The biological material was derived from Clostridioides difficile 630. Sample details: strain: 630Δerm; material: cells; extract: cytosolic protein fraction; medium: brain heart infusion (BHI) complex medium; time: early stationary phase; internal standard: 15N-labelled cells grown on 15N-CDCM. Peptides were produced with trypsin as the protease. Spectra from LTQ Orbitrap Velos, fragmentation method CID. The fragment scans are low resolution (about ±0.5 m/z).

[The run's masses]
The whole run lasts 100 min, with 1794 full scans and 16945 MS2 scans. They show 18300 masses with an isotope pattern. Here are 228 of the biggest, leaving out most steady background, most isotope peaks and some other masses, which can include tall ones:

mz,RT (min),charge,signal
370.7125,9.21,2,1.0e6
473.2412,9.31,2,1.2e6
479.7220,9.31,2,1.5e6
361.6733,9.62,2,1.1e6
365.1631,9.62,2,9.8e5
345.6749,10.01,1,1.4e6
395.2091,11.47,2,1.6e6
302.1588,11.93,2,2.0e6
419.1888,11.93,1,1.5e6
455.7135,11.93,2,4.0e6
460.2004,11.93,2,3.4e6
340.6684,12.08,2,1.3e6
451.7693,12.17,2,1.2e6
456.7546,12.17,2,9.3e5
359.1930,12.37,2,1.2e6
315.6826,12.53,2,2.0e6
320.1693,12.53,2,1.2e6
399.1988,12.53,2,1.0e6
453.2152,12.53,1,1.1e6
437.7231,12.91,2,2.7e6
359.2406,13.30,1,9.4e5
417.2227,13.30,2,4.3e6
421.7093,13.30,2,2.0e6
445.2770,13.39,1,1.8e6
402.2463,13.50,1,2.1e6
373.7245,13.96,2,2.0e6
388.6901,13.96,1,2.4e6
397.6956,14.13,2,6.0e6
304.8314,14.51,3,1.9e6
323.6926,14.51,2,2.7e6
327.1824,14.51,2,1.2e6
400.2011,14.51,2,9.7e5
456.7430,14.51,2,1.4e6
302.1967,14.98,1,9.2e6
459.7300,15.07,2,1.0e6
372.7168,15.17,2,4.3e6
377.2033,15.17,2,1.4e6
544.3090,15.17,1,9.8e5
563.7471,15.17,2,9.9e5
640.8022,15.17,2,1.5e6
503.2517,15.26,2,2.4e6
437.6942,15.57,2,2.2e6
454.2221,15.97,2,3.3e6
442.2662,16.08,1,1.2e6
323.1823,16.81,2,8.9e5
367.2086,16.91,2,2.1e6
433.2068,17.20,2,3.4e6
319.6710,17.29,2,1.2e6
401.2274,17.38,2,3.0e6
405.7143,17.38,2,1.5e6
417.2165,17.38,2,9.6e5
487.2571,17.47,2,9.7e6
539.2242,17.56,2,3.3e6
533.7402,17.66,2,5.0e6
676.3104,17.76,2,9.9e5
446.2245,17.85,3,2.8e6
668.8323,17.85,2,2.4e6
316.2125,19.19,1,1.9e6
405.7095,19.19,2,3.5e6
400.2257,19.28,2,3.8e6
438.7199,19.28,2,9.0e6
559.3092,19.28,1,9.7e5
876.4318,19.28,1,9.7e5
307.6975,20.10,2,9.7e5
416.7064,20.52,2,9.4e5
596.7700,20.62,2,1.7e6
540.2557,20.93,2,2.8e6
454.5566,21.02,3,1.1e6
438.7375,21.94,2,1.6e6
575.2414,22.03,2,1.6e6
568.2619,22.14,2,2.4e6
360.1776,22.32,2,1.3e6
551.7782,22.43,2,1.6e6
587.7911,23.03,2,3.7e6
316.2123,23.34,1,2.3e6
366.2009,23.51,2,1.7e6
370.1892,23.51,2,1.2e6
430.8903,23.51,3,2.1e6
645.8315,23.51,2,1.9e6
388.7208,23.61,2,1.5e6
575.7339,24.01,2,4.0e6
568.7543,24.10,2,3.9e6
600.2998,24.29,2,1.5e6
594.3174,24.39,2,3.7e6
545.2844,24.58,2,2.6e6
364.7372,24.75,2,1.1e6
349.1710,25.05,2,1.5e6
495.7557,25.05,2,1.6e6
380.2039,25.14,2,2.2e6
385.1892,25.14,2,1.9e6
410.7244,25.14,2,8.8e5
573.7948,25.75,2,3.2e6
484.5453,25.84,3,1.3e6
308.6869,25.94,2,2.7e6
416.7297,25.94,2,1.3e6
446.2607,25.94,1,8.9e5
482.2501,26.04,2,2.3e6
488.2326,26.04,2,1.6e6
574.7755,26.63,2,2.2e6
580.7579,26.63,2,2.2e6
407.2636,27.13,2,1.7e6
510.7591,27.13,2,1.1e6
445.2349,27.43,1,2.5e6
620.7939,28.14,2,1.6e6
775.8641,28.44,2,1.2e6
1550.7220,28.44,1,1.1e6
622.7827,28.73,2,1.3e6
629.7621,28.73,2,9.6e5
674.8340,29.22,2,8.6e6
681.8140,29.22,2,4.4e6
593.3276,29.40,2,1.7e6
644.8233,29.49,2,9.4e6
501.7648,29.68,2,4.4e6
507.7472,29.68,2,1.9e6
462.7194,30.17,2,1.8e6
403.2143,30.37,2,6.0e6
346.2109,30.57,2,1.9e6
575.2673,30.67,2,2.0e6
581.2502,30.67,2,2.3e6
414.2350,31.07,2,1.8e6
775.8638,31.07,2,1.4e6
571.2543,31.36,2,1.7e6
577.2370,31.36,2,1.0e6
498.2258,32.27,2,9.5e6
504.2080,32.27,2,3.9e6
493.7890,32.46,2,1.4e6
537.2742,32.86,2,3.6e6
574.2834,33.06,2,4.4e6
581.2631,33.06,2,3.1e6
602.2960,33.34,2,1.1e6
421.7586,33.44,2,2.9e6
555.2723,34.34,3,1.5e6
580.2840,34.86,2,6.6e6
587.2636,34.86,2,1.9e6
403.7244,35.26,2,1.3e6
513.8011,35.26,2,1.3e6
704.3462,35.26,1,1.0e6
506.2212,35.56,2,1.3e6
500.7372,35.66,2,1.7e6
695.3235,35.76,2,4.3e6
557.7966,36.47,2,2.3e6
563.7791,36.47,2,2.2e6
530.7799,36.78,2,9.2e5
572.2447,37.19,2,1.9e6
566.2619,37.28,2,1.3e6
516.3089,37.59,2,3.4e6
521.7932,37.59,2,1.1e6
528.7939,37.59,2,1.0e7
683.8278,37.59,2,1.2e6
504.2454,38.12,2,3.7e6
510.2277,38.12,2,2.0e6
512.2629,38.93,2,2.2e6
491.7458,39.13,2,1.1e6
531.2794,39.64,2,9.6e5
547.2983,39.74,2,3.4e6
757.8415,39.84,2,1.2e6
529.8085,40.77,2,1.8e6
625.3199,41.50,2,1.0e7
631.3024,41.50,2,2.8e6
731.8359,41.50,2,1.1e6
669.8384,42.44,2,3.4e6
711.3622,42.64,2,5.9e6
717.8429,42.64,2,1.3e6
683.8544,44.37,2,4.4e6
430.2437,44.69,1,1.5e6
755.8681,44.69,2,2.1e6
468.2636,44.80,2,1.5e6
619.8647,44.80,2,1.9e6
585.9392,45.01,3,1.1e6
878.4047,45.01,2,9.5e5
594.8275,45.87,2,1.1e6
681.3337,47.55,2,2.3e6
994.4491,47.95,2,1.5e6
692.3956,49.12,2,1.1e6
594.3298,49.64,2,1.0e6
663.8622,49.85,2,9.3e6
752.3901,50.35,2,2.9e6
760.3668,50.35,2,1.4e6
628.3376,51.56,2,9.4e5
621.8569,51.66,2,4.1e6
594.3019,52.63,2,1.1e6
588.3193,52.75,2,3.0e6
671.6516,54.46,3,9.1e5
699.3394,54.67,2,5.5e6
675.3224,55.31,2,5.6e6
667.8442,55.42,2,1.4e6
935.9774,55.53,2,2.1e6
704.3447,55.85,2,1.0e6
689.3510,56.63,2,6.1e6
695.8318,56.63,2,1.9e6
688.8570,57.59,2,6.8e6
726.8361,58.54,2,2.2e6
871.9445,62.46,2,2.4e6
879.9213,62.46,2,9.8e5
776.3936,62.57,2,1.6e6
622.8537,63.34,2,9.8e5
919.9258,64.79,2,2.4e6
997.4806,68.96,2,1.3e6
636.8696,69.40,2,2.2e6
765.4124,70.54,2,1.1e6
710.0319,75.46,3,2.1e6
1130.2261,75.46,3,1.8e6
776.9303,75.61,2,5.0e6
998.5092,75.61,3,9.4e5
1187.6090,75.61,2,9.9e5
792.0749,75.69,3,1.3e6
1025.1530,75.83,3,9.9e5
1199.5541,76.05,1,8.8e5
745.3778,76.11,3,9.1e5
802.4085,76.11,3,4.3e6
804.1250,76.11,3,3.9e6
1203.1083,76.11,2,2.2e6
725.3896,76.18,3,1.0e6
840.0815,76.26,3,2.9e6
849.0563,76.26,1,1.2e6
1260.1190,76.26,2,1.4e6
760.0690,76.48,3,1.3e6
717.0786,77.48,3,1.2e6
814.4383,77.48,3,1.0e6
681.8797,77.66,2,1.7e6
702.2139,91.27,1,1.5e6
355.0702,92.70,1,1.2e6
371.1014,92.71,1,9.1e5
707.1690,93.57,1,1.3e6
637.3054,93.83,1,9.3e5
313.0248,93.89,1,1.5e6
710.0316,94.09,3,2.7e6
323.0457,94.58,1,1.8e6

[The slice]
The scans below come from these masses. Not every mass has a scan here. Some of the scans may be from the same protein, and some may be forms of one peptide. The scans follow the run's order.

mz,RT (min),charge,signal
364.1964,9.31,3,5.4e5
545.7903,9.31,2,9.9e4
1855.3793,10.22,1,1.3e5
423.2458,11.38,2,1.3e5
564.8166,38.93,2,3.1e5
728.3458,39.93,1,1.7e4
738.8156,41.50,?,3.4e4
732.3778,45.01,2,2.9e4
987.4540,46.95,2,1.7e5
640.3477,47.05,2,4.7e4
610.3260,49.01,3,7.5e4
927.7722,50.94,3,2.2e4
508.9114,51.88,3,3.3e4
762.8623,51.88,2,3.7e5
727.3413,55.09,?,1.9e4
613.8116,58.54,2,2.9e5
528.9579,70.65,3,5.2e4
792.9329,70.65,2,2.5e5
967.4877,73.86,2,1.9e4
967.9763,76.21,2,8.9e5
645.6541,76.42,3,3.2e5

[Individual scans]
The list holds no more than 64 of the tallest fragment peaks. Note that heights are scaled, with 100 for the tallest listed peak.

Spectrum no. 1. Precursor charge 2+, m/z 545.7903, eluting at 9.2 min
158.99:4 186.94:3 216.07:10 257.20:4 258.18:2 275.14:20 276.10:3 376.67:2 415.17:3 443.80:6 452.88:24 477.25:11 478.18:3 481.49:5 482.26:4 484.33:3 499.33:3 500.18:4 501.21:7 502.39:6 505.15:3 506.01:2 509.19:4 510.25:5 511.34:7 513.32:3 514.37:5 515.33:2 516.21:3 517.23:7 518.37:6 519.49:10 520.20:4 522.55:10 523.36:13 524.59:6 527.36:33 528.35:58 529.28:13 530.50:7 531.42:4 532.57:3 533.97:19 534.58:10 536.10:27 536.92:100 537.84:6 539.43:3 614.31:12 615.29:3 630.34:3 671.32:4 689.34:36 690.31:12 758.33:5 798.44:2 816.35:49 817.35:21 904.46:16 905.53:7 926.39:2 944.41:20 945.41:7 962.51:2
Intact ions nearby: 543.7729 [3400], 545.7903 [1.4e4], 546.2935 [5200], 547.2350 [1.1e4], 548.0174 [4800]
Possible sequences:
1. SVSKPDSDKK: 99%
Protein: Cell surface protein cwp84 (cwp84, Q183M1)
Labelled peaks:
ion	m/z
y2	275.14
y4	477.25
y6	689.34
y8	904.46
y8^2	452.88
b5	499.33
b6	614.31
b8	816.35
b9	944.41
y2-H2O	257.20
y6-H2O	671.32
b8-H2O	798.44
b9-H2O	926.39
prec-H2O^2	536.92
y4 13C	478.18
b6 13C	615.29
y6 13C	690.31
y8 13C	905.53
b9 13C	945.41

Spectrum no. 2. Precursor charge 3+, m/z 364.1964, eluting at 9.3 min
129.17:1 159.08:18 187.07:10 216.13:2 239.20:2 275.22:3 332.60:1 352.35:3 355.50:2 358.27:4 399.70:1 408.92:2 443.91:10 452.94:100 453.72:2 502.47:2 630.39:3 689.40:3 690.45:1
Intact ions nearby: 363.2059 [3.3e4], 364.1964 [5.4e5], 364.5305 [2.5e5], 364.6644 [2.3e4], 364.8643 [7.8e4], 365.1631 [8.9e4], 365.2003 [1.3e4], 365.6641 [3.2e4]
The same neutral mass as scan 1, at another charge and at about the same time. Recurring here: that scan's y2, y6 and y8^2.
Possible sequences:
1. SVSKPDSDKK: 99%
Protein: Cell surface protein cwp84 (cwp84, Q183M1)
Labelled peaks:
ion	m/z
y2	275.22
y4^2	239.20
y6	689.40
y8^2	452.94
y9^2	502.47
b2	187.07
y8-H2O^2	443.91
a2	159.08
prec-H2O^3	358.27
y6 13C	690.45

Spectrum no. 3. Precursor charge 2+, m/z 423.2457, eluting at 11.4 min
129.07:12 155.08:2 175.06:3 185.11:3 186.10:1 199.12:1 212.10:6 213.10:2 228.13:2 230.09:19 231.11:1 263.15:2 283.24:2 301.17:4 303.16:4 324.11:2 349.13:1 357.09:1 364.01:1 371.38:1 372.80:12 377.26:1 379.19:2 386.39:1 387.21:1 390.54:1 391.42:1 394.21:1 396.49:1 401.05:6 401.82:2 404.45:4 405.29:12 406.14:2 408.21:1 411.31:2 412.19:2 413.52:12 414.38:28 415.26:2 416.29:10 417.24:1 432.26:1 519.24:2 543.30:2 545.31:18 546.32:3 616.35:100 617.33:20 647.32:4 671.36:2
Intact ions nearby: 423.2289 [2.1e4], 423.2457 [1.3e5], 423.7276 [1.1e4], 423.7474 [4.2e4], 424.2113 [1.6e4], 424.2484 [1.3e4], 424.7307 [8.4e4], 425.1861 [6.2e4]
Possible sequences:
1. TKAEIQR: 50%
2. TKAELQR: 50%
Leucine and isoleucine cannot be told apart here.
Protein: Cell surface protein cwp84 (cwp84, Q183M1)
Labelled peaks for the leading candidate:
ion	m/z
y1	175.06
y2	303.16
y3	416.29
y4	545.31
y5	616.35
y6^2	372.80
b2	230.09
b3	301.17
b2-H2O	212.10
b4-H2O	412.19
prec-H2O^2	414.38
y3 13C	417.24
y4 13C	546.32
y5 13C	617.33

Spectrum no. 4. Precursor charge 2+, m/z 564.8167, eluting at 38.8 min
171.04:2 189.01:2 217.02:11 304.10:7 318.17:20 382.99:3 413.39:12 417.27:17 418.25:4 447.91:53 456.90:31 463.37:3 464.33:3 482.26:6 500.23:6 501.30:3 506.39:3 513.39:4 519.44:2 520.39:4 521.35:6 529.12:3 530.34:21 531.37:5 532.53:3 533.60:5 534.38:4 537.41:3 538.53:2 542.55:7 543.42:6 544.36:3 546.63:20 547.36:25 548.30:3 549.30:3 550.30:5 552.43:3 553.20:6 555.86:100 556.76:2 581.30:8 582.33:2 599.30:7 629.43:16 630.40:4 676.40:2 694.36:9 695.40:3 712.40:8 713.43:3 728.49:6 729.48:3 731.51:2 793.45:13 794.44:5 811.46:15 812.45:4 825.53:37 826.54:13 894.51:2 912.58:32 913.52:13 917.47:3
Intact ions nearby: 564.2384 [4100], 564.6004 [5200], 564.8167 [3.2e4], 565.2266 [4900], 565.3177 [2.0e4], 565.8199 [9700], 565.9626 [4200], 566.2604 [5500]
Possible sequences:
1. TDSPVVLVGNK: 50%
2. TDSPVVIVGNK: 50%
Leucine and isoleucine cannot be told apart here.
Protein: Cell surface protein cwp84 (cwp84, Q183M1)
Labelled peaks for the leading candidate:
ion	m/z
y3	318.17
y4	417.27
y5	530.34
y6	629.43
y7	728.49
y8	825.53
y8^2	413.39
y9	912.58
y9^2	456.90
b2	217.02
b3	304.10
b5	500.23
b6	599.30
b7	712.40
b8	811.46
y5-NH3	513.39
y9-H2O	894.51
y9-H2O^2	447.91
b5-H2O	482.26
b6-H2O	581.30
b7-H2O	694.36
b8-H2O	793.45
a2	189.01
prec-H2O^2	555.86
y4 13C	418.25
y5 13C	531.37
b6-H2O 13C	582.33
y6 13C	630.40
b7-H2O 13C	695.40
b7 13C	713.43
y7 13C	729.48
b8-H2O 13C	794.44
b8 13C	812.45
y8 13C	826.54
y9 13C	913.52

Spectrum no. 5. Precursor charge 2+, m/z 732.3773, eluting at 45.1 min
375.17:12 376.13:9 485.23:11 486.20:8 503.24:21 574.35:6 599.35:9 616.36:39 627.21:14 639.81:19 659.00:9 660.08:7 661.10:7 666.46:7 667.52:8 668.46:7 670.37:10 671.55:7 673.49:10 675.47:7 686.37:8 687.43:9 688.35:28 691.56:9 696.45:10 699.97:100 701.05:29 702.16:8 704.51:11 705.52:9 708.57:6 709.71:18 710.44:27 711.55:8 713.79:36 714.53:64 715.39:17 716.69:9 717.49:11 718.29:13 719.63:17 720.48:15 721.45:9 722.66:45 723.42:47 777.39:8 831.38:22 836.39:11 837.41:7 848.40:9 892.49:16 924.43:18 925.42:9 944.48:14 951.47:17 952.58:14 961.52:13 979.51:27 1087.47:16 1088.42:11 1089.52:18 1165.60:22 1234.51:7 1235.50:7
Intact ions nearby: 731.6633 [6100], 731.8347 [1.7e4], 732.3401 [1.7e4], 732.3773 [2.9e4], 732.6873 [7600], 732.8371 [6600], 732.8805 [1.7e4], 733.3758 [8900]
Possible sequences:
1. ANLGESYILQNNK: 99%
Protein: Cell surface protein cwp84 (cwp84, Q183M1)
Labelled peaks:
ion	m/z
y3	375.17
y4	503.24
y5	616.36
y7	892.49
y8	979.51
y10	1165.60
y11^2	639.81
b5	485.23
b8	848.40
b9	961.52
b10	1089.52
y5-NH3	599.35
y10-H2O^2	574.35
b7-NH3	718.29
b8-NH3	831.38
b9-NH3	944.48
prec-H2O^2	723.42

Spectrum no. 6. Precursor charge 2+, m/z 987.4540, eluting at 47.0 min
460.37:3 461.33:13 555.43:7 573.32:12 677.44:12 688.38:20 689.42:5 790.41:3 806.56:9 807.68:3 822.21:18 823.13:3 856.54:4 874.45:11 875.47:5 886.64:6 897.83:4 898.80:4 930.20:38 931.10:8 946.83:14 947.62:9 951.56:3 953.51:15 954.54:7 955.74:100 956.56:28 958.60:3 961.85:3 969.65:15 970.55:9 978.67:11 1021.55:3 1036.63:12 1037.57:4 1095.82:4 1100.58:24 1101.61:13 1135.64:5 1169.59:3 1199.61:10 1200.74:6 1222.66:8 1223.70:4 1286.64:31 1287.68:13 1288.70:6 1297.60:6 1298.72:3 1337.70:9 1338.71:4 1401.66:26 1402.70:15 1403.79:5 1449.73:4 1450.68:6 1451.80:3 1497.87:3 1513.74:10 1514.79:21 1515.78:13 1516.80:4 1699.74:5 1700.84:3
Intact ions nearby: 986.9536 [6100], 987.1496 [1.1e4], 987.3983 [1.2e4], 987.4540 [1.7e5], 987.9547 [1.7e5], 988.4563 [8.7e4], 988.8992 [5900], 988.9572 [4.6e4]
Possible sequences:
1. DSEKLDSVM(ox)FETDSVGAK: 99%
Protein: Cell surface protein cwp84 (cwp84, Q183M1)
Labelled peaks:
ion	m/z
y5	461.33
y7	677.44
y8	806.56
y9	953.51
y10	1100.58
y11	1199.61
y12	1286.64
y13	1401.66
y14	1514.79
y15^2	822.21
y16^2	886.64
y17^2	930.20
b4	460.37
b5	573.32
b6	688.38
b8	874.45
b9	1021.55
b11	1297.60
b13	1513.74
b15	1699.74
y14-NH3	1497.87
b5-H2O	555.43
b8-H2O	856.54
prec-H2O^2	978.67
b6 13C	689.42
y8 13C	807.68
b8 13C	875.47
y9 13C	954.54
y10 13C	1101.61
y11 13C	1200.74
y12 13C	1287.68
b11 13C	1298.72
y13 13C	1402.70
y14 13C	1515.78
b15 13C	1700.84

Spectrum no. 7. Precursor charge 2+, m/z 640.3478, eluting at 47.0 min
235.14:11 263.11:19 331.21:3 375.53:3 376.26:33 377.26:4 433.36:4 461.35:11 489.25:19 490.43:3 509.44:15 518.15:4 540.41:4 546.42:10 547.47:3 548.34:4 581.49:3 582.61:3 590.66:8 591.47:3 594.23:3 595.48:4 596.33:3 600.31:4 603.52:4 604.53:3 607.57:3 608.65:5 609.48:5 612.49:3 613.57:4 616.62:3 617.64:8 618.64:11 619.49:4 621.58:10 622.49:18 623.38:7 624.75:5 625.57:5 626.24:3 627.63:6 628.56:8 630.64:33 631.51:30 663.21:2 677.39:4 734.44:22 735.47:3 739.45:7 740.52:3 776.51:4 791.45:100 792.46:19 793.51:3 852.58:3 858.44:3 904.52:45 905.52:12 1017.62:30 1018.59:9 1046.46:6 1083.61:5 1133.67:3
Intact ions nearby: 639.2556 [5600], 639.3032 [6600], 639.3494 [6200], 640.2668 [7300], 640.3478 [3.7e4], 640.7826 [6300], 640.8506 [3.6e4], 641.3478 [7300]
Possible sequences:
1. VYLIGGENSLSK: 50%
2. VYLIGGENSISK: 50%
Leucine and isoleucine cannot be told apart here.
Protein: Cell surface protein cwp84 (cwp84, Q183M1)
Labelled peaks for the leading candidate:
ion	m/z
y5	548.34
y6	677.39
y7	734.44
y8	791.45
y9	904.52
y10	1017.62
y10^2	509.44
b2	263.11
b3	376.26
b4	489.25
b5	546.42
b6	603.52
b11	1133.67
a2	235.14
a4	461.35
b3 13C	377.26
b4 13C	490.43
b5 13C	547.47
y7 13C	735.47
y8 13C	792.46
y9 13C	905.52
y10 13C	1018.59

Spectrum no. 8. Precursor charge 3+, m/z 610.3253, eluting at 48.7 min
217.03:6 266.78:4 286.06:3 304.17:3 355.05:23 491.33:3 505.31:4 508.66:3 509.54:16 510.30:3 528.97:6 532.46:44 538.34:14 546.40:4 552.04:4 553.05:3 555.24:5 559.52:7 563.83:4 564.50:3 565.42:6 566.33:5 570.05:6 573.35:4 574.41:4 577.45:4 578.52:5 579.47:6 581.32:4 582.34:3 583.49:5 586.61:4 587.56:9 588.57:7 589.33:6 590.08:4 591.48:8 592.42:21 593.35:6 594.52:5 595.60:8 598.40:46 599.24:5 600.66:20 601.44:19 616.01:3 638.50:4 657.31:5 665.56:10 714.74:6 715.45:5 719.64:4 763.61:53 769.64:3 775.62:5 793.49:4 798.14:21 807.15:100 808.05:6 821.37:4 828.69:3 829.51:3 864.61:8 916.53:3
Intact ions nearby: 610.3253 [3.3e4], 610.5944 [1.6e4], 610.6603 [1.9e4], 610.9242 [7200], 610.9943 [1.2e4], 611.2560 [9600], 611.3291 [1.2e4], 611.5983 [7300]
Possible sequences:
1. TDSPVVLVGNKLDESQK: 50%
2. TDSPVVIVGNKLDESQK: 50%
Leucine and isoleucine cannot be told apart here.
Protein: Cell surface protein cwp84 (cwp84, Q183M1)
Labelled peaks for the leading candidate:
ion	m/z
y4	491.33
y11^2	616.01
y12^2	665.56
y14^2	763.61
y15^2	807.15
y15^3	538.34
y16^2	864.61
b2	217.03
b3	304.17
y15-H2O^2	798.14
y15-H2O^3	532.46
b6-H2O	581.32
y14^3 or y9^2	509.54

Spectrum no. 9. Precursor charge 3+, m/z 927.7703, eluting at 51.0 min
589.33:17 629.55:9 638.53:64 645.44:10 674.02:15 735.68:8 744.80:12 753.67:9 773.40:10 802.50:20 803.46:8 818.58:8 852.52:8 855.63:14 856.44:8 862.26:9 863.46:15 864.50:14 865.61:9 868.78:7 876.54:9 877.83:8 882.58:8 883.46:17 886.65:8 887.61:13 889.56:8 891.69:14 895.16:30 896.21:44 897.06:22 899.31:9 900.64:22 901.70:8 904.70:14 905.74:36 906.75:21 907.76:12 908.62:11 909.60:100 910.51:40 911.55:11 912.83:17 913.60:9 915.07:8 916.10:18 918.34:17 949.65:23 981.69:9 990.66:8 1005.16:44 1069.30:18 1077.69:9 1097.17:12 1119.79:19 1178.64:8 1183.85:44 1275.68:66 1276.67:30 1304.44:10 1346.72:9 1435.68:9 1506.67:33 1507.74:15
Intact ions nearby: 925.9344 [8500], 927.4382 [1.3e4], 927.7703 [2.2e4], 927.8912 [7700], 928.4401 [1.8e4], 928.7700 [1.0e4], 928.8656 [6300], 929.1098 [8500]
Possible sequences:
1. SEAQGATKPSN(deam)M(ox)DTAPTQFNVTDVVR: 95%
Protein: Cell surface protein cwp84 (cwp84, Q183M1)
Labelled peaks:
ion	m/z
y5	589.33
y7	802.50
y8	949.65
y9	1077.69
y10	1178.64
y11	1275.68
y11^2	638.53
y12	1346.72
y12^2	674.02
y15^2	855.63
y16^2	912.83
y18^2	1005.16
y19^2	1069.30
y20^2	1119.79
y22^2	1183.85
b7	645.44
b8	773.40
b14	1435.68
b15	1506.67
b19^2	990.66
b21^2	1097.17
b25^2	1304.44
b19-H2O^2	981.69
y7 13C	803.46
y11 13C	1276.67
b15 13C	1507.74

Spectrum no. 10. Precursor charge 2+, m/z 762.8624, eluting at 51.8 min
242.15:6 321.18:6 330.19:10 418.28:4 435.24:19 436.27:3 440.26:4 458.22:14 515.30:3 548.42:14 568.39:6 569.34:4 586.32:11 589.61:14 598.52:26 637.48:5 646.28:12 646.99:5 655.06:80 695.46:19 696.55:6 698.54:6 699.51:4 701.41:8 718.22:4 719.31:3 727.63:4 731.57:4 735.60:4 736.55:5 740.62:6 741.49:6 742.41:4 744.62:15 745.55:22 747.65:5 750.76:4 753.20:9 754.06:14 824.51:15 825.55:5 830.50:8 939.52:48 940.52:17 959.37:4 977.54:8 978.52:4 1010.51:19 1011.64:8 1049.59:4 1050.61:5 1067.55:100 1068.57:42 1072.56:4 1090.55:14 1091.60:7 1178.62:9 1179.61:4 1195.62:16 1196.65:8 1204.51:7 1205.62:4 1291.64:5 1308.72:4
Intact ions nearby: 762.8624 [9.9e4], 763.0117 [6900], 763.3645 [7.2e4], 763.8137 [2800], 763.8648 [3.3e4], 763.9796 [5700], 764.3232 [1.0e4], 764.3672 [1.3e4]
Possible sequences:
1. SELQGADEFLNSSK: 99%
Protein: Cell surface protein cwp84 (cwp84, Q183M1)
Labelled peaks:
ion	m/z
y3	321.18
y4	435.24
y5	548.42
y6	695.46
y7	824.51
y8	939.52
y9	1010.51
y10	1067.55
y11	1195.62
y11^2	598.52
y12	1308.72
y12^2	655.06
b3	330.19
b4	458.22
b5	515.30
b6	586.32
b7	701.41
b8	830.50
b9	977.54
b10	1090.55
b11	1204.51
y4-NH3	418.28
y10-H2O	1049.59
y10-NH3	1050.61
y11-NH3	1178.62
b4-H2O	440.26
b6-H2O	568.39
b9-H2O	959.37
b10-H2O	1072.56
prec-H2O^2	754.06
y4 13C	436.27
y6 13C	696.55
y7 13C	825.55
y8 13C	940.52
b9 13C	978.52
y9 13C	1011.64
y10 13C	1068.57
b10 13C	1091.60
y11-NH3 13C	1179.61
y11 13C	1196.65
b11 13C	1205.62

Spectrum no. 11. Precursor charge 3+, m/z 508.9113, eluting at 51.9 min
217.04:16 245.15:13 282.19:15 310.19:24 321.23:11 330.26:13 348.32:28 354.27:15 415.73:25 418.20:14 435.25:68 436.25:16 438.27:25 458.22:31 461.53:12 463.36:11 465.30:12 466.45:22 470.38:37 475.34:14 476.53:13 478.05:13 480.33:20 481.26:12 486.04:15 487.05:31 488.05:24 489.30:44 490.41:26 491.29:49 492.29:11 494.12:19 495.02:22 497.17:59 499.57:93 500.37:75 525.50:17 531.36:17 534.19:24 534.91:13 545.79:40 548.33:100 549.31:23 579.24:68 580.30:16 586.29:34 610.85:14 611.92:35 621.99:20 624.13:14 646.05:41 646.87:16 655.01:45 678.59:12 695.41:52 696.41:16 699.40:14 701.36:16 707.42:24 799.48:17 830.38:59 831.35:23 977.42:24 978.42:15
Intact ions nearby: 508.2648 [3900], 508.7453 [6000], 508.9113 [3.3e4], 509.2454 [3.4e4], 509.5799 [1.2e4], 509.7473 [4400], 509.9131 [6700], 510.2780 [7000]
Same neutral mass as scan 10, in a different charge state and at about the same time. Recurring here: that scan's b7, b8, b9, y3, y4, y5, y6 and y12^2.
Possible sequences:
1. SELQGADEFLNSSK: 99%
Protein: Cell surface protein cwp84 (cwp84, Q183M1)
Labelled peaks:
ion	m/z
y3	321.23
y4	435.25
y5	548.33
y6	695.41
y6^2	348.32
y8^2	470.38
y10^2	534.19
y12^2	655.01
b3	330.26
b4	458.22
b6	586.29
b7	701.36
b8	830.38
b8^2	415.73
b9	977.42
b9^2	489.30
b10^2	545.79
y4-NH3	418.20
y4 13C	436.25
y5 13C	549.31
y6 13C	696.41
b8 13C	831.35
b9 13C	978.42

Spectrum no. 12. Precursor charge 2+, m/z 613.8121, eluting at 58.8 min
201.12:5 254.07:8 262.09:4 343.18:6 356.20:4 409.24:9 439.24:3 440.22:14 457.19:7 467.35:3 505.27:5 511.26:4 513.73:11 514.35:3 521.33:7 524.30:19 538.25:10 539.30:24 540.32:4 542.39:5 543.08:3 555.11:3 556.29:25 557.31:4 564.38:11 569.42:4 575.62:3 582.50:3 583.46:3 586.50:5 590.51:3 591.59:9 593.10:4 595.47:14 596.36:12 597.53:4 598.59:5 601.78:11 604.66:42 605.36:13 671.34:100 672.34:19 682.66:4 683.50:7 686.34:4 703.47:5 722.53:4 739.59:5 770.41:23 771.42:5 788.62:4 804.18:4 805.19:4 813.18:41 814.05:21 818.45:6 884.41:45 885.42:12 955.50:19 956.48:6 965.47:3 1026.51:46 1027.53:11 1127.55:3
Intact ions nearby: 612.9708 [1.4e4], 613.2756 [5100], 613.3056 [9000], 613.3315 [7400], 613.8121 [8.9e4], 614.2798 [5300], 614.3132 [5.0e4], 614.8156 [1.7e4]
Possible sequences:
1. VTAANVFDFSR: 99%
Protein: Cell surface protein cwp84 (cwp84, Q183M1)
Labelled peaks:
ion	m/z
y2	262.09
y3	409.24
y4	524.30
y5	671.34
y6	770.41
y7	884.41
y8	955.50
y9	1026.51
y9^2	513.73
y10	1127.55
y10^2	564.38
b2	201.12
b4	343.18
b5	457.19
b6	556.29
b7	703.47
b8	818.45
b9	965.47
b5-H2O	439.24
b5-NH3	440.22
b6-H2O	538.25
b6-NH3	539.30
b7-NH3	686.34
prec-H2O^2	604.66
b6-NH3 13C	540.32
b6 13C	557.31
y5 13C	672.34
y6 13C	771.42
y7 13C	885.42
y8 13C	956.48
y9 13C	1027.53

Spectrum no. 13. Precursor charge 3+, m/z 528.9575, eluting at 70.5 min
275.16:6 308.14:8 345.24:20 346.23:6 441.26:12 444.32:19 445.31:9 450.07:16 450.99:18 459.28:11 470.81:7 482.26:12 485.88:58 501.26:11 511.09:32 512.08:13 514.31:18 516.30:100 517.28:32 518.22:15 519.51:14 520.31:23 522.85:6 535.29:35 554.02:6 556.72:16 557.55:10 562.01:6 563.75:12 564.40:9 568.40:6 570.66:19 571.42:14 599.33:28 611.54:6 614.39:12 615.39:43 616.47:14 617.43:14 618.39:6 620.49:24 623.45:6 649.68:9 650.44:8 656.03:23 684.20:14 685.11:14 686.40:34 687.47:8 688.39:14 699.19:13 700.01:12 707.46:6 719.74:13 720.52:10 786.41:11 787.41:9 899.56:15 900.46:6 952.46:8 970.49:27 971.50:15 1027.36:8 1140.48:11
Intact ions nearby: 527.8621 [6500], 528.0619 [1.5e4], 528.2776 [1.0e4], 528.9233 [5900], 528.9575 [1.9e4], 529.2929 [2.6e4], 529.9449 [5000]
Possible sequences:
1. SQGDLIDGLAVGALGAK: 98%
Protein: Cell surface protein cwp84 (cwp84, Q183M1)
Labelled peaks:
ion	m/z
y3	275.16
y5	459.28
y6	516.30
y7	615.39
y8	686.40
b5	501.26
b6	614.39
b8	786.41
b9	899.56
b10	970.49
b10^2	485.88
b11^2	535.29
b12^2	563.75
b14^2	656.03
b10-H2O	952.46
y5-H2O or b9-H2O^2	441.26
y13^2 or b13^2	599.33
y6 13C	517.28
y7 13C	616.47
y8 13C	687.47
b9 13C	900.46

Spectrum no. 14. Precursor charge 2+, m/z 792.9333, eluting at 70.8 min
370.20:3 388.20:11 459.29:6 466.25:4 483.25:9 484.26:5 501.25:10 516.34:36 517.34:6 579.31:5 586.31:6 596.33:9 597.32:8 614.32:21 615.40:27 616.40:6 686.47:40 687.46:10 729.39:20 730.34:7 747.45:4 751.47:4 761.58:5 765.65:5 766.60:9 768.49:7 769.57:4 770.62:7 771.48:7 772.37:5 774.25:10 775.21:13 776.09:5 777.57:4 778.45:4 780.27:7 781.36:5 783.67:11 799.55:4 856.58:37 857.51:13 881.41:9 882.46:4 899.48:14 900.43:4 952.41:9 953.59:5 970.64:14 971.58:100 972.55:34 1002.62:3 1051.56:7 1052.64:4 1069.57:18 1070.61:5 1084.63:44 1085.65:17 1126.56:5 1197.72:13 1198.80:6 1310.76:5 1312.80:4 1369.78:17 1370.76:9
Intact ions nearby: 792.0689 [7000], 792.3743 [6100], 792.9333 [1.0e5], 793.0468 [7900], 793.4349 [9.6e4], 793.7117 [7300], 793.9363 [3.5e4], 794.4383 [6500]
Same neutral mass as scan 13, at another charge and at about the same time. Shared peaks include that scan's b5, b6, b9, b10, y5, y6, y7 and y8.
Possible sequences:
1. SQGDLIDGLAVGALGAK: 99%
Protein: Cell surface protein cwp84 (cwp84, Q183M1)
Labelled peaks:
ion	m/z
y5	459.29
y6	516.34
y7	615.40
y8	686.47
y9	799.55
y10	856.58
y11	971.58
y12	1084.63
y13	1197.72
y14	1312.80
y15	1369.78
b5	501.25
b6	614.32
b7	729.39
b9	899.48
b10	970.64
b11	1069.57
b12	1126.56
b14	1310.76
b4-H2O	370.20
b5-H2O	483.25
b6-H2O	596.33
b8-H2O	768.49
b9-H2O	881.41
b10-H2O	952.41
b11-H2O	1051.56
a6	586.31
b4 or y4	388.20
y6 13C	517.34
y7 13C	616.40
y8 13C	687.46
b7 13C	730.34
b8-H2O 13C	769.57
y10 13C	857.51
b9 13C	900.43
y11 13C	972.55
b11 13C	1070.61
y12 13C	1085.65
y13 13C	1198.80
y15 13C	1370.76

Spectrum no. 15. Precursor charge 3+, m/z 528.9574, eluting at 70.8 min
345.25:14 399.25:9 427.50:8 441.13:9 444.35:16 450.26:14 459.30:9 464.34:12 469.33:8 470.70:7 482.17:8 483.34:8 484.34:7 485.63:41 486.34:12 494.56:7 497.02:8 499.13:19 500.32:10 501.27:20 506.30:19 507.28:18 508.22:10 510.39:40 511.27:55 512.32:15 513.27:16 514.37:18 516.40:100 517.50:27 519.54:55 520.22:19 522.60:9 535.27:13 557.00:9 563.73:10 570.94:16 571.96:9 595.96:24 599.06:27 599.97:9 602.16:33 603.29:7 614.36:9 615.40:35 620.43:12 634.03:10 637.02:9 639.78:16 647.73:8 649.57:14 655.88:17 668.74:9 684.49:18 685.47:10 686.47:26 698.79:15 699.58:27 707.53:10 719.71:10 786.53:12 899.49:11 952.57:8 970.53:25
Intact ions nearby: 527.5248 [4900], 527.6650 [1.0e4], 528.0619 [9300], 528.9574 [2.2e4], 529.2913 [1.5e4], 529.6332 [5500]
The same precursor as scan 13 and at about the same time. Shared peaks include that scan's b10, b11^2, b12^2, b14^2, y5, y6, y7 and y8.
Possible sequences:
1. SQGDLIDGLAVGALGAK: 99%
Protein: Cell surface protein cwp84 (cwp84, Q183M1)
Labelled peaks:
ion	m/z
y5	459.30
y6	516.40
y7	615.40
y8	686.47
b5	501.27
b6	614.36
b9	899.49
b9^2	450.26
b10	970.53
b11^2	535.27
b12^2	563.73
b14^2	655.88
b15^2	684.49
b5-H2O	483.34
y6 13C	517.50

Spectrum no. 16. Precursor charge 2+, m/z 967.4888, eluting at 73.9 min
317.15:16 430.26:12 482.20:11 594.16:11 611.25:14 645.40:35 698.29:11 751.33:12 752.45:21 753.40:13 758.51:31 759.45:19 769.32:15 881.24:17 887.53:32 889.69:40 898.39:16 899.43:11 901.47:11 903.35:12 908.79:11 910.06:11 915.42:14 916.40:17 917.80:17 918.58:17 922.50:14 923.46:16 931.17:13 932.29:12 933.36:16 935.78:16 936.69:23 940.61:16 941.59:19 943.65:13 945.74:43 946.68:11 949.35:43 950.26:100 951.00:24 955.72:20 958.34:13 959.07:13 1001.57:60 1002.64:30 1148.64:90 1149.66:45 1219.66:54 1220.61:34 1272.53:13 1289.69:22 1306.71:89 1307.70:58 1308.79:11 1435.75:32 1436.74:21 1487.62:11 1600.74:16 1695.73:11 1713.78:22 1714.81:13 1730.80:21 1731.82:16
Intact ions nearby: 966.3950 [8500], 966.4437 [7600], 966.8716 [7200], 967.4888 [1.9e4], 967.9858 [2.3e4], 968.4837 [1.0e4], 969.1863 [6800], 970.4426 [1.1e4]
Possible sequences:
1. VGGNGNESAFNELNTLLGK: 99%
Protein: Cell surface protein cwp84 (cwp84, Q183M1)
Labelled peaks:
ion	m/z
y3	317.15
y4	430.26
y6	645.40
y7	758.51
y8	887.53
y9	1001.57
y10	1148.64
y11	1219.66
y12	1306.71
y13	1435.75
y17^2	889.69
b10	933.36
b17	1730.80
b6-NH3	482.20
b7-NH3	611.25
b8-NH3	698.29
b9-NH3	769.32
b10-H2O	915.42
b10-NH3	916.40
b13-NH3	1272.53
b15-NH3	1487.62
b16-NH3	1600.74
b17-NH3	1713.78
y12-NH3 or b13	1289.69
prec-H2O^2	958.34
y7 13C	759.45
y9 13C	1002.64
y10 13C	1149.66
y11 13C	1220.61
y12 13C	1307.70
y13 13C	1436.74
b17-NH3 13C	1714.81
b17 13C	1731.82

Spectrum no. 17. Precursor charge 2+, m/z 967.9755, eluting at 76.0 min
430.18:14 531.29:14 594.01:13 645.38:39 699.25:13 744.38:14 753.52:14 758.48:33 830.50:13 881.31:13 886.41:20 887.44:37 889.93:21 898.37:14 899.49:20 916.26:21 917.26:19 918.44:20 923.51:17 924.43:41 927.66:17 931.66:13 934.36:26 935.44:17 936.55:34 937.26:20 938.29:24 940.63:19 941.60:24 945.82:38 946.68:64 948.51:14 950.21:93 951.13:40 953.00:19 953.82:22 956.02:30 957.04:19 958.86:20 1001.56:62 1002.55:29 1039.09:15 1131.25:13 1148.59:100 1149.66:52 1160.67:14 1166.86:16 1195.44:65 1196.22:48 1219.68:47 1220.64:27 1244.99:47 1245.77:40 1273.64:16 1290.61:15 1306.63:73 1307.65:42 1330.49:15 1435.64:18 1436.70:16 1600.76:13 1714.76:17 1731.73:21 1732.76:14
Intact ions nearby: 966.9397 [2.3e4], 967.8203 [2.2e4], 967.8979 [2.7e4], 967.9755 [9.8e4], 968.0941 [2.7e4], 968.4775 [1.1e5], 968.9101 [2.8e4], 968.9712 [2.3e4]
Compared with scan 16, the neutral mass is about 0.97 Da heavier. The peaks in common include scan 16's y7, y8, y9, y10, y11, y12, y13 and y17^2.
Possible sequences:
1. VGGN(deam)GNESAFNELNTLLGK: 80%
2. VGGNGN(deam)ESAFNELNTLLGK: 15%
The peaks do not settle the modification site.
Protein: Cell surface protein cwp84 (cwp84, Q183M1)
Labelled peaks for the leading candidate:
ion	m/z
y4	430.18
y5	531.29
y6	645.38
y7	758.48
y8	887.44
y9	1001.56
y10	1148.59
y11	1219.68
y12	1306.63
y13	1435.64
y17^2	889.93
y18^2	918.44
b10	934.36
b13	1290.61
b17	1731.73
b8-NH3	699.25
b10-H2O	916.26
b16-H2O	1600.76
b17-NH3	1714.76
prec-H2O^2	958.86
b10 13C	935.44
y9 13C	1002.55
y10 13C	1149.66
y11 13C	1220.64
y12 13C	1307.65
y13 13C	1436.70
b17 13C	1732.76

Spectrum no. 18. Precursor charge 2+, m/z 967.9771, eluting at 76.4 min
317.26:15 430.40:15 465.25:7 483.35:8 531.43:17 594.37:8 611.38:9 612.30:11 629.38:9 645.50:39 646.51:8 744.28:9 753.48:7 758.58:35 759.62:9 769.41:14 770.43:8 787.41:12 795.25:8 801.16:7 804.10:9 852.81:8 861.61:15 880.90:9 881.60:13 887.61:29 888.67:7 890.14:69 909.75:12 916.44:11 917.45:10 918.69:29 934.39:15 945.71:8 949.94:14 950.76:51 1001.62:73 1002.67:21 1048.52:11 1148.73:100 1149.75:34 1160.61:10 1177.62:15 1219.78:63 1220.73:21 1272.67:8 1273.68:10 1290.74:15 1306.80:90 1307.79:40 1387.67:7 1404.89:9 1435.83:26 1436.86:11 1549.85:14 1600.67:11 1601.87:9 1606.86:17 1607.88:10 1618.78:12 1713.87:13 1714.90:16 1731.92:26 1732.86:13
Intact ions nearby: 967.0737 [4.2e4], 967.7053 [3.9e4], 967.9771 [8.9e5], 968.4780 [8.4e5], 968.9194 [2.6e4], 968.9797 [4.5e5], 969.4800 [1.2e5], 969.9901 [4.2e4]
Against scan 16, the neutral mass is about 0.98 Da heavier. Shared peaks include that scan's y7, y8, y9, y10, y11, y12, y13 and y17^2.
Possible sequences:
1. VGGN(deam)GNESAFNELNTLLGK: 95%
Protein: Cell surface protein cwp84 (cwp84, Q183M1)
Labelled peaks:
ion	m/z
y3	317.26
y4	430.40
y5	531.43
y6	645.50
y7	758.58
y8	887.61
y9	1001.62
y10	1148.73
y11	1219.78
y12	1306.80
y13	1435.83
y14	1549.85
y15	1606.86
y15^2	804.10
y16^2	861.61
y17^2	890.14
y18^2	918.69
b7	629.38
b9	787.41
b10	934.39
b11	1048.52
b12	1177.62
b13	1290.74
b16	1618.78
b17	1731.92
y15-H2O^2	795.25
b6-NH3	483.35
b7-H2O	611.38
b7-NH3	612.30
b9-H2O	769.41
b10-H2O	916.44
b12-NH3	1160.61
b13-H2O	1272.67
b13-NH3	1273.68
b14-NH3	1387.67
b17-H2O	1713.87
b17-NH3	1714.90
y6 13C	646.51
y7 13C	759.62
y8 13C	888.67
y9 13C	1002.67
y10 13C	1149.75
y11 13C	1220.73
y12 13C	1307.79
y13 13C	1436.86
y15 13C	1607.88
b17 13C	1732.86

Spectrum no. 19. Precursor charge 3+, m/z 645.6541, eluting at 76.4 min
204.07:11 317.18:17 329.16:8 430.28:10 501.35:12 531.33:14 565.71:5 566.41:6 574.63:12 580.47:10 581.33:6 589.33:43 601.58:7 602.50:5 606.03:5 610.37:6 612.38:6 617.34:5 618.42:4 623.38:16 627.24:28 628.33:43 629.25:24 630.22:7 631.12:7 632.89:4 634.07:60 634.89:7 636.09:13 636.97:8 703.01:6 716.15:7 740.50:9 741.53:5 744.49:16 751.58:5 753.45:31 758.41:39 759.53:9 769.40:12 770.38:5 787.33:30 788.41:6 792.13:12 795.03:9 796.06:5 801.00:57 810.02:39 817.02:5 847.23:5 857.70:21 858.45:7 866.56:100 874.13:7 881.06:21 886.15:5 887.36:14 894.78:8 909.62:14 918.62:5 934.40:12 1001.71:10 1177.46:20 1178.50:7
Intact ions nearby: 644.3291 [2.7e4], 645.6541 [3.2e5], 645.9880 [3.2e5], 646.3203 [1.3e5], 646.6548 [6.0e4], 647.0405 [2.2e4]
Same neutral mass as scan 18, in a different charge state and at about the same time. Shared peaks include that scan's b10, b12, y3, y4, y5, y7, y8 and y18^2.
Possible sequences:
1. VGGN(deam)GNESAFNELNTLLGK: 90%
Protein: Cell surface protein cwp84 (cwp84, Q183M1)
Labelled peaks:
ion	m/z
y2	204.07
y3	317.18
y4	430.28
y5	531.33
y7	758.41
y8	887.36
y9^2	501.35
y10^2	574.63
y11^2	610.37
y18^2	918.62
b4	329.16
b8	716.15
b9	787.33
b10	934.40
b12	1177.46
b12^2	589.33
b14^2	703.01
b15^2	753.45
b16^2	810.02
b17^2	866.56
y6-NH3	628.33
y7-H2O	740.50
y15-H2O^2	795.03
y17-H2O^2	881.06
y18-H2O^2	909.62
b12-H2O^2	580.47
b15-H2O^2	744.49
b16-H2O^2	801.00
y7 13C	759.53
b9 13C	788.41
b12 13C	1178.50

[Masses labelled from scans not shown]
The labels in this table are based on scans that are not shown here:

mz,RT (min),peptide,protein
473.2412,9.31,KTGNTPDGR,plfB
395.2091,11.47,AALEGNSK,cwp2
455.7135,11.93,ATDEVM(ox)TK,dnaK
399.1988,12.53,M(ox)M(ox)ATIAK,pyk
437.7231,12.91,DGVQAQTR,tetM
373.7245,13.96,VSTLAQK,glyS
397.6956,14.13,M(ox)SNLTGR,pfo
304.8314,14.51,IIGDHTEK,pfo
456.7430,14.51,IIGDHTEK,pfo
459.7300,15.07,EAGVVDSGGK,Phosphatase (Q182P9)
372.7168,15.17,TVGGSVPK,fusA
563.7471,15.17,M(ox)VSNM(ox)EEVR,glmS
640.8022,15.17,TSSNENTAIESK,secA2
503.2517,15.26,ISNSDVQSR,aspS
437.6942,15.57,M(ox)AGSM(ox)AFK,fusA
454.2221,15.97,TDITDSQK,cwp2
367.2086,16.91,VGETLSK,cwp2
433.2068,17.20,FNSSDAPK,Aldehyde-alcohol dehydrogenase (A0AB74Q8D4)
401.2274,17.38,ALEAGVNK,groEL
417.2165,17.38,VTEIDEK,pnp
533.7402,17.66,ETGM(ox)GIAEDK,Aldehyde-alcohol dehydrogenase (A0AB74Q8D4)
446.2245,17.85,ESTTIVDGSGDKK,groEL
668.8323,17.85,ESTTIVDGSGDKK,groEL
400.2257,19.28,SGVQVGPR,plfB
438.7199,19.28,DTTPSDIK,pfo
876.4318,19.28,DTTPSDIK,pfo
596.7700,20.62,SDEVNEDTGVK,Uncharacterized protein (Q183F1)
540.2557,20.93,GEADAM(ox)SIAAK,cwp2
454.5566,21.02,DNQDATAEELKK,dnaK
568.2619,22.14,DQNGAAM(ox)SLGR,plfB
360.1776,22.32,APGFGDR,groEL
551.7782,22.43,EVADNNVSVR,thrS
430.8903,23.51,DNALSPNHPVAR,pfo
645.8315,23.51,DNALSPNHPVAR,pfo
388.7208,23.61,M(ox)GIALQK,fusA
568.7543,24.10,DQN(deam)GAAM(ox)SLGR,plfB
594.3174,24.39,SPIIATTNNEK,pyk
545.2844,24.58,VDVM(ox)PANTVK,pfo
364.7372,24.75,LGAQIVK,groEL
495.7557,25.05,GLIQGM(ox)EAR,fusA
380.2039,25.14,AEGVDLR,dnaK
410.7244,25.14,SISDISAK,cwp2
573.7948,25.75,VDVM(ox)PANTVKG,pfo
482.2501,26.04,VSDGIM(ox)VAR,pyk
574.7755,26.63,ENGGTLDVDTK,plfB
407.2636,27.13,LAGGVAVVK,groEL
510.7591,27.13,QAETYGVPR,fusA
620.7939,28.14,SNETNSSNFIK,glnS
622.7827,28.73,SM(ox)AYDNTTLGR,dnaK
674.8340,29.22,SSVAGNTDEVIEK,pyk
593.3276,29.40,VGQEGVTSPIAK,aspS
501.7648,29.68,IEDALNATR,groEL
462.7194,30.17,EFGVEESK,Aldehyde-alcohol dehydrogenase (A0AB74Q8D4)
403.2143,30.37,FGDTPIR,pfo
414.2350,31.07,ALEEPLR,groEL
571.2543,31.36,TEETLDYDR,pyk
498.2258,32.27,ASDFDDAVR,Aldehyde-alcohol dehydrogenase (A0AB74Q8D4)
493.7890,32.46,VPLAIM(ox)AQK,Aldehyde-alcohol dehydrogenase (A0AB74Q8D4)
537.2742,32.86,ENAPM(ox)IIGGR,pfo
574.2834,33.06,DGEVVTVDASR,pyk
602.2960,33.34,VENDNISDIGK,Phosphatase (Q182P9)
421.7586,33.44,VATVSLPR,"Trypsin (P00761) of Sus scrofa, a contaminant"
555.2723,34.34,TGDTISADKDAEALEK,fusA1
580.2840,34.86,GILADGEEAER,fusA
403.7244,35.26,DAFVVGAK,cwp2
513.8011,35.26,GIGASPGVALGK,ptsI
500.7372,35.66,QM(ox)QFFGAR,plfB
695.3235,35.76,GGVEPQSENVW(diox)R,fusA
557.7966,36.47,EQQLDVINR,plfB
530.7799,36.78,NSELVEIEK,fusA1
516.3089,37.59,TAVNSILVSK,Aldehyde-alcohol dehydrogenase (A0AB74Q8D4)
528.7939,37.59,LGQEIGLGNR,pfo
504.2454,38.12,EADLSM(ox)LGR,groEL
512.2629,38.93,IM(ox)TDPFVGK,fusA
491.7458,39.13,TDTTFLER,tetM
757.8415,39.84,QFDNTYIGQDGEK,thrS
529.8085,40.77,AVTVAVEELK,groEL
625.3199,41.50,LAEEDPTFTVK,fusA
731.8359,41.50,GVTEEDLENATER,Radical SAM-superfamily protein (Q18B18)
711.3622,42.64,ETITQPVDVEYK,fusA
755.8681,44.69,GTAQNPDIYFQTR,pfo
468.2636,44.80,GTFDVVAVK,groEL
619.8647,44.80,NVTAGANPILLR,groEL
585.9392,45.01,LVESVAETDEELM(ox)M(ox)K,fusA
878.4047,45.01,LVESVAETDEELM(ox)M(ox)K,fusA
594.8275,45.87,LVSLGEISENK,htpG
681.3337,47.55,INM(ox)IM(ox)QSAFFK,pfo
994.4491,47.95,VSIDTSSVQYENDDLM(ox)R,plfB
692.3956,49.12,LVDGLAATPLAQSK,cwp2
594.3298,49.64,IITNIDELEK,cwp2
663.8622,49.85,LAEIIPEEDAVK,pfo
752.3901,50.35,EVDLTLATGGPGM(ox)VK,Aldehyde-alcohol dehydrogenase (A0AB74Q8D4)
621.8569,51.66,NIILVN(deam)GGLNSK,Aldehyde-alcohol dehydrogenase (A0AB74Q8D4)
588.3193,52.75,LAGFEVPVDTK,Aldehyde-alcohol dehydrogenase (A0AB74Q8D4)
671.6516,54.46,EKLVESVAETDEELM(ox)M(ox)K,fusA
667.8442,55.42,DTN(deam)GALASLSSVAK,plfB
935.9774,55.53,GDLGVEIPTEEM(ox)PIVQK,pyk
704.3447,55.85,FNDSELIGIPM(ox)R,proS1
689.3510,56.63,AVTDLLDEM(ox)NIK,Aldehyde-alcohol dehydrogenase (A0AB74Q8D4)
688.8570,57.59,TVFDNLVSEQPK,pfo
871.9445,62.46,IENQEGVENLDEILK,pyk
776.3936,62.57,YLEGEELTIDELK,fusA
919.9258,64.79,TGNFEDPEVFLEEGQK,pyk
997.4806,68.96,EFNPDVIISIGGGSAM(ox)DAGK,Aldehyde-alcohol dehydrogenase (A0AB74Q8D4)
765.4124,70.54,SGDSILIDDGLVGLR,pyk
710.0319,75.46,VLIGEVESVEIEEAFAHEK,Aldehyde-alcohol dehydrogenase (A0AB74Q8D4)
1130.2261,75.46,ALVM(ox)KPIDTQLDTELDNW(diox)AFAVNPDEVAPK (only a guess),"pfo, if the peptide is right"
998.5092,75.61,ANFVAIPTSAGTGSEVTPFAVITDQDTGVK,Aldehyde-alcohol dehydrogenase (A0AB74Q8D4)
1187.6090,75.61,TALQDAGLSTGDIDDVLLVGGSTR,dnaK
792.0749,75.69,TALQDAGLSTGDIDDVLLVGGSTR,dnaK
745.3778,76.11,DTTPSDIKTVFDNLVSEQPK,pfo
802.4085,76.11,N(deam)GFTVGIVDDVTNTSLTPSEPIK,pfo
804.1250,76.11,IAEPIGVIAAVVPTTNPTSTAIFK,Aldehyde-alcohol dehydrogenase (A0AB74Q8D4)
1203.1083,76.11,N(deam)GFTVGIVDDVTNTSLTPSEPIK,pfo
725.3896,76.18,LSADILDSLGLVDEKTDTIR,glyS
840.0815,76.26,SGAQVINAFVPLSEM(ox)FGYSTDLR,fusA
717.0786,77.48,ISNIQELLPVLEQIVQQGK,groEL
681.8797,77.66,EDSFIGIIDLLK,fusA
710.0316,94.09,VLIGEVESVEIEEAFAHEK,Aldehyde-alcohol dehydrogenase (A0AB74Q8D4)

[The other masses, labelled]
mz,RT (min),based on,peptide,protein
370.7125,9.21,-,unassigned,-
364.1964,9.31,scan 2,SVSKPDSDKK,cwp84
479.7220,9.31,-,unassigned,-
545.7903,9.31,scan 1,SVSKPDSDKK,cwp84
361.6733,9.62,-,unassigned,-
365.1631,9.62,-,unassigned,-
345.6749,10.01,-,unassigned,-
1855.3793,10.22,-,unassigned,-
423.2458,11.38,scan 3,TKAEIQR (I or L uncertain),cwp84
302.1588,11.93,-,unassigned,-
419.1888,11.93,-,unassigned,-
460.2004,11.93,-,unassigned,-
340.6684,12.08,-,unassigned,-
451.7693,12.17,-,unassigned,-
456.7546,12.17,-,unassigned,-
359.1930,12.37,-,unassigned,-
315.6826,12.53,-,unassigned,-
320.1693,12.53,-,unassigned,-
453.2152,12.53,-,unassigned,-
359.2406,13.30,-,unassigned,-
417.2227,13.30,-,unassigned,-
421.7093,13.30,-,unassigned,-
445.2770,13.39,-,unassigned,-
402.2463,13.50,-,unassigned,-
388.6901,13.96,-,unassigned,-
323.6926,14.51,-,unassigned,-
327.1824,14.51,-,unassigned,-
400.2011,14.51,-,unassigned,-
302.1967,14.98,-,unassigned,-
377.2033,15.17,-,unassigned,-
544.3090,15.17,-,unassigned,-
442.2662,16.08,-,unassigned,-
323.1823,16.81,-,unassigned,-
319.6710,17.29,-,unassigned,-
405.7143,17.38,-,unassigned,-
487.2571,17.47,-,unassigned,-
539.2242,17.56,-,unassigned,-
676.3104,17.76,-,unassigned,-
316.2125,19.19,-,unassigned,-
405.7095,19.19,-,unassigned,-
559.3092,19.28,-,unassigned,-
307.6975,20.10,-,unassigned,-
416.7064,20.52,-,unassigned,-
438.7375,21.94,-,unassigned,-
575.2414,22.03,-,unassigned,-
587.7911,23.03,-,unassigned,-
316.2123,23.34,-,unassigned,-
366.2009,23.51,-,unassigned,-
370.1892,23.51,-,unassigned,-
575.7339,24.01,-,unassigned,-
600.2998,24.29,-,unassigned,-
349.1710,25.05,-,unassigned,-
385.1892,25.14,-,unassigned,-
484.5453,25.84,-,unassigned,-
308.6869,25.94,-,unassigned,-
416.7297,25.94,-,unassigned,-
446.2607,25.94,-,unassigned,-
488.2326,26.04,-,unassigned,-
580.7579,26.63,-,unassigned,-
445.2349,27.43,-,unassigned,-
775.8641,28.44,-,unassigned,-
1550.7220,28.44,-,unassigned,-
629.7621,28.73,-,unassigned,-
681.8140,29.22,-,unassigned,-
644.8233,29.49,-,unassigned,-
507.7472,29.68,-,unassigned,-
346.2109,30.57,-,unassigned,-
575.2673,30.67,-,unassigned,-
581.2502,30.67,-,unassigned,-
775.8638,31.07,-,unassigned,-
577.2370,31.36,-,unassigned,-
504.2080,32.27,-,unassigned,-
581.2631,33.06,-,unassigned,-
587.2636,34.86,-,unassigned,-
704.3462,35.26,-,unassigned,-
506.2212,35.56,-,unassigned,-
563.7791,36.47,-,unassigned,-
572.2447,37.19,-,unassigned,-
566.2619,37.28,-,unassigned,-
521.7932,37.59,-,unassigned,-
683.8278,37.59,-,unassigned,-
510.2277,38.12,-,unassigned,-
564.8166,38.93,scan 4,TDSPVVLVGNK (I or L uncertain),cwp84
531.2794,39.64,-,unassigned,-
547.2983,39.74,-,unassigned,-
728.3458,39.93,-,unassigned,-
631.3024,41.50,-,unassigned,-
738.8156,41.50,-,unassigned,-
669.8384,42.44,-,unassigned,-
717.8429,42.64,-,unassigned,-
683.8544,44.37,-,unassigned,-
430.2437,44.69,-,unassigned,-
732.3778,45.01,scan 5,ANLGESYILQNNK,cwp84
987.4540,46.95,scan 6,DSEKLDSVM(ox)FETDSVGAK,cwp84
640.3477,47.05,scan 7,VYLIGGENSLSK (I or L uncertain),cwp84
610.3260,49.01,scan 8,TDSPVVLVGNKLDESQK (I or L uncertain),cwp84
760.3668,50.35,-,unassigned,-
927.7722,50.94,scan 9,SEAQGATKPSN(deam)M(ox)DTAPTQFNVTDVVR,cwp84
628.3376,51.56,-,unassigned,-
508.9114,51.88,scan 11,SELQGADEFLNSSK,cwp84
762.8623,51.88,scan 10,SELQGADEFLNSSK,cwp84
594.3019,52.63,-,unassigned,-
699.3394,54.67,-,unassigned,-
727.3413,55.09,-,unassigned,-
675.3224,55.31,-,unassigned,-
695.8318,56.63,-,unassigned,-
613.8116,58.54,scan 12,VTAANVFDFSR,cwp84
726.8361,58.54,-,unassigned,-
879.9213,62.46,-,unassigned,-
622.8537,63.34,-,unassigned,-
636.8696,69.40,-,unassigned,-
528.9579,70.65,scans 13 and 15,SQGDLIDGLAVGALGAK,cwp84
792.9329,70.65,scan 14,SQGDLIDGLAVGALGAK,cwp84
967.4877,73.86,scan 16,VGGNGNESAFNELNTLLGK,cwp84
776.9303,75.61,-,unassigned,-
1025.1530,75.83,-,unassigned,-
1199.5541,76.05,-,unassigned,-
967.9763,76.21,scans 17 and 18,VGGN(deam)GNESAFNELNTLLGK,cwp84
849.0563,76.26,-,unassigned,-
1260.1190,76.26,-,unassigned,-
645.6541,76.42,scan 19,VGGN(deam)GNESAFNELNTLLGK,cwp84
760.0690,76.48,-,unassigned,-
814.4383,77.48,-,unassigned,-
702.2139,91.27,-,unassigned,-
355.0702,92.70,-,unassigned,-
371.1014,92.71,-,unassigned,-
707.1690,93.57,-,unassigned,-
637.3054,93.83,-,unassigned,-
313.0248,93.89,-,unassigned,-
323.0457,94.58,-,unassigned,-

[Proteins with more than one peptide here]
- Scans 1, 2, 3, 4, 5, 6, 7, 8, 9, 10, 11, 12, 13, 14, 15, 16, 17, 18 and 19: 12 peptides of Cell surface protein cwp84 (cwp84, Q183M1). These scans cover residues 190-215, 326-335, 352-380, 461-473, 567-573, 579-590, 664-677, 738-771 and 785-803 of its 803 residues.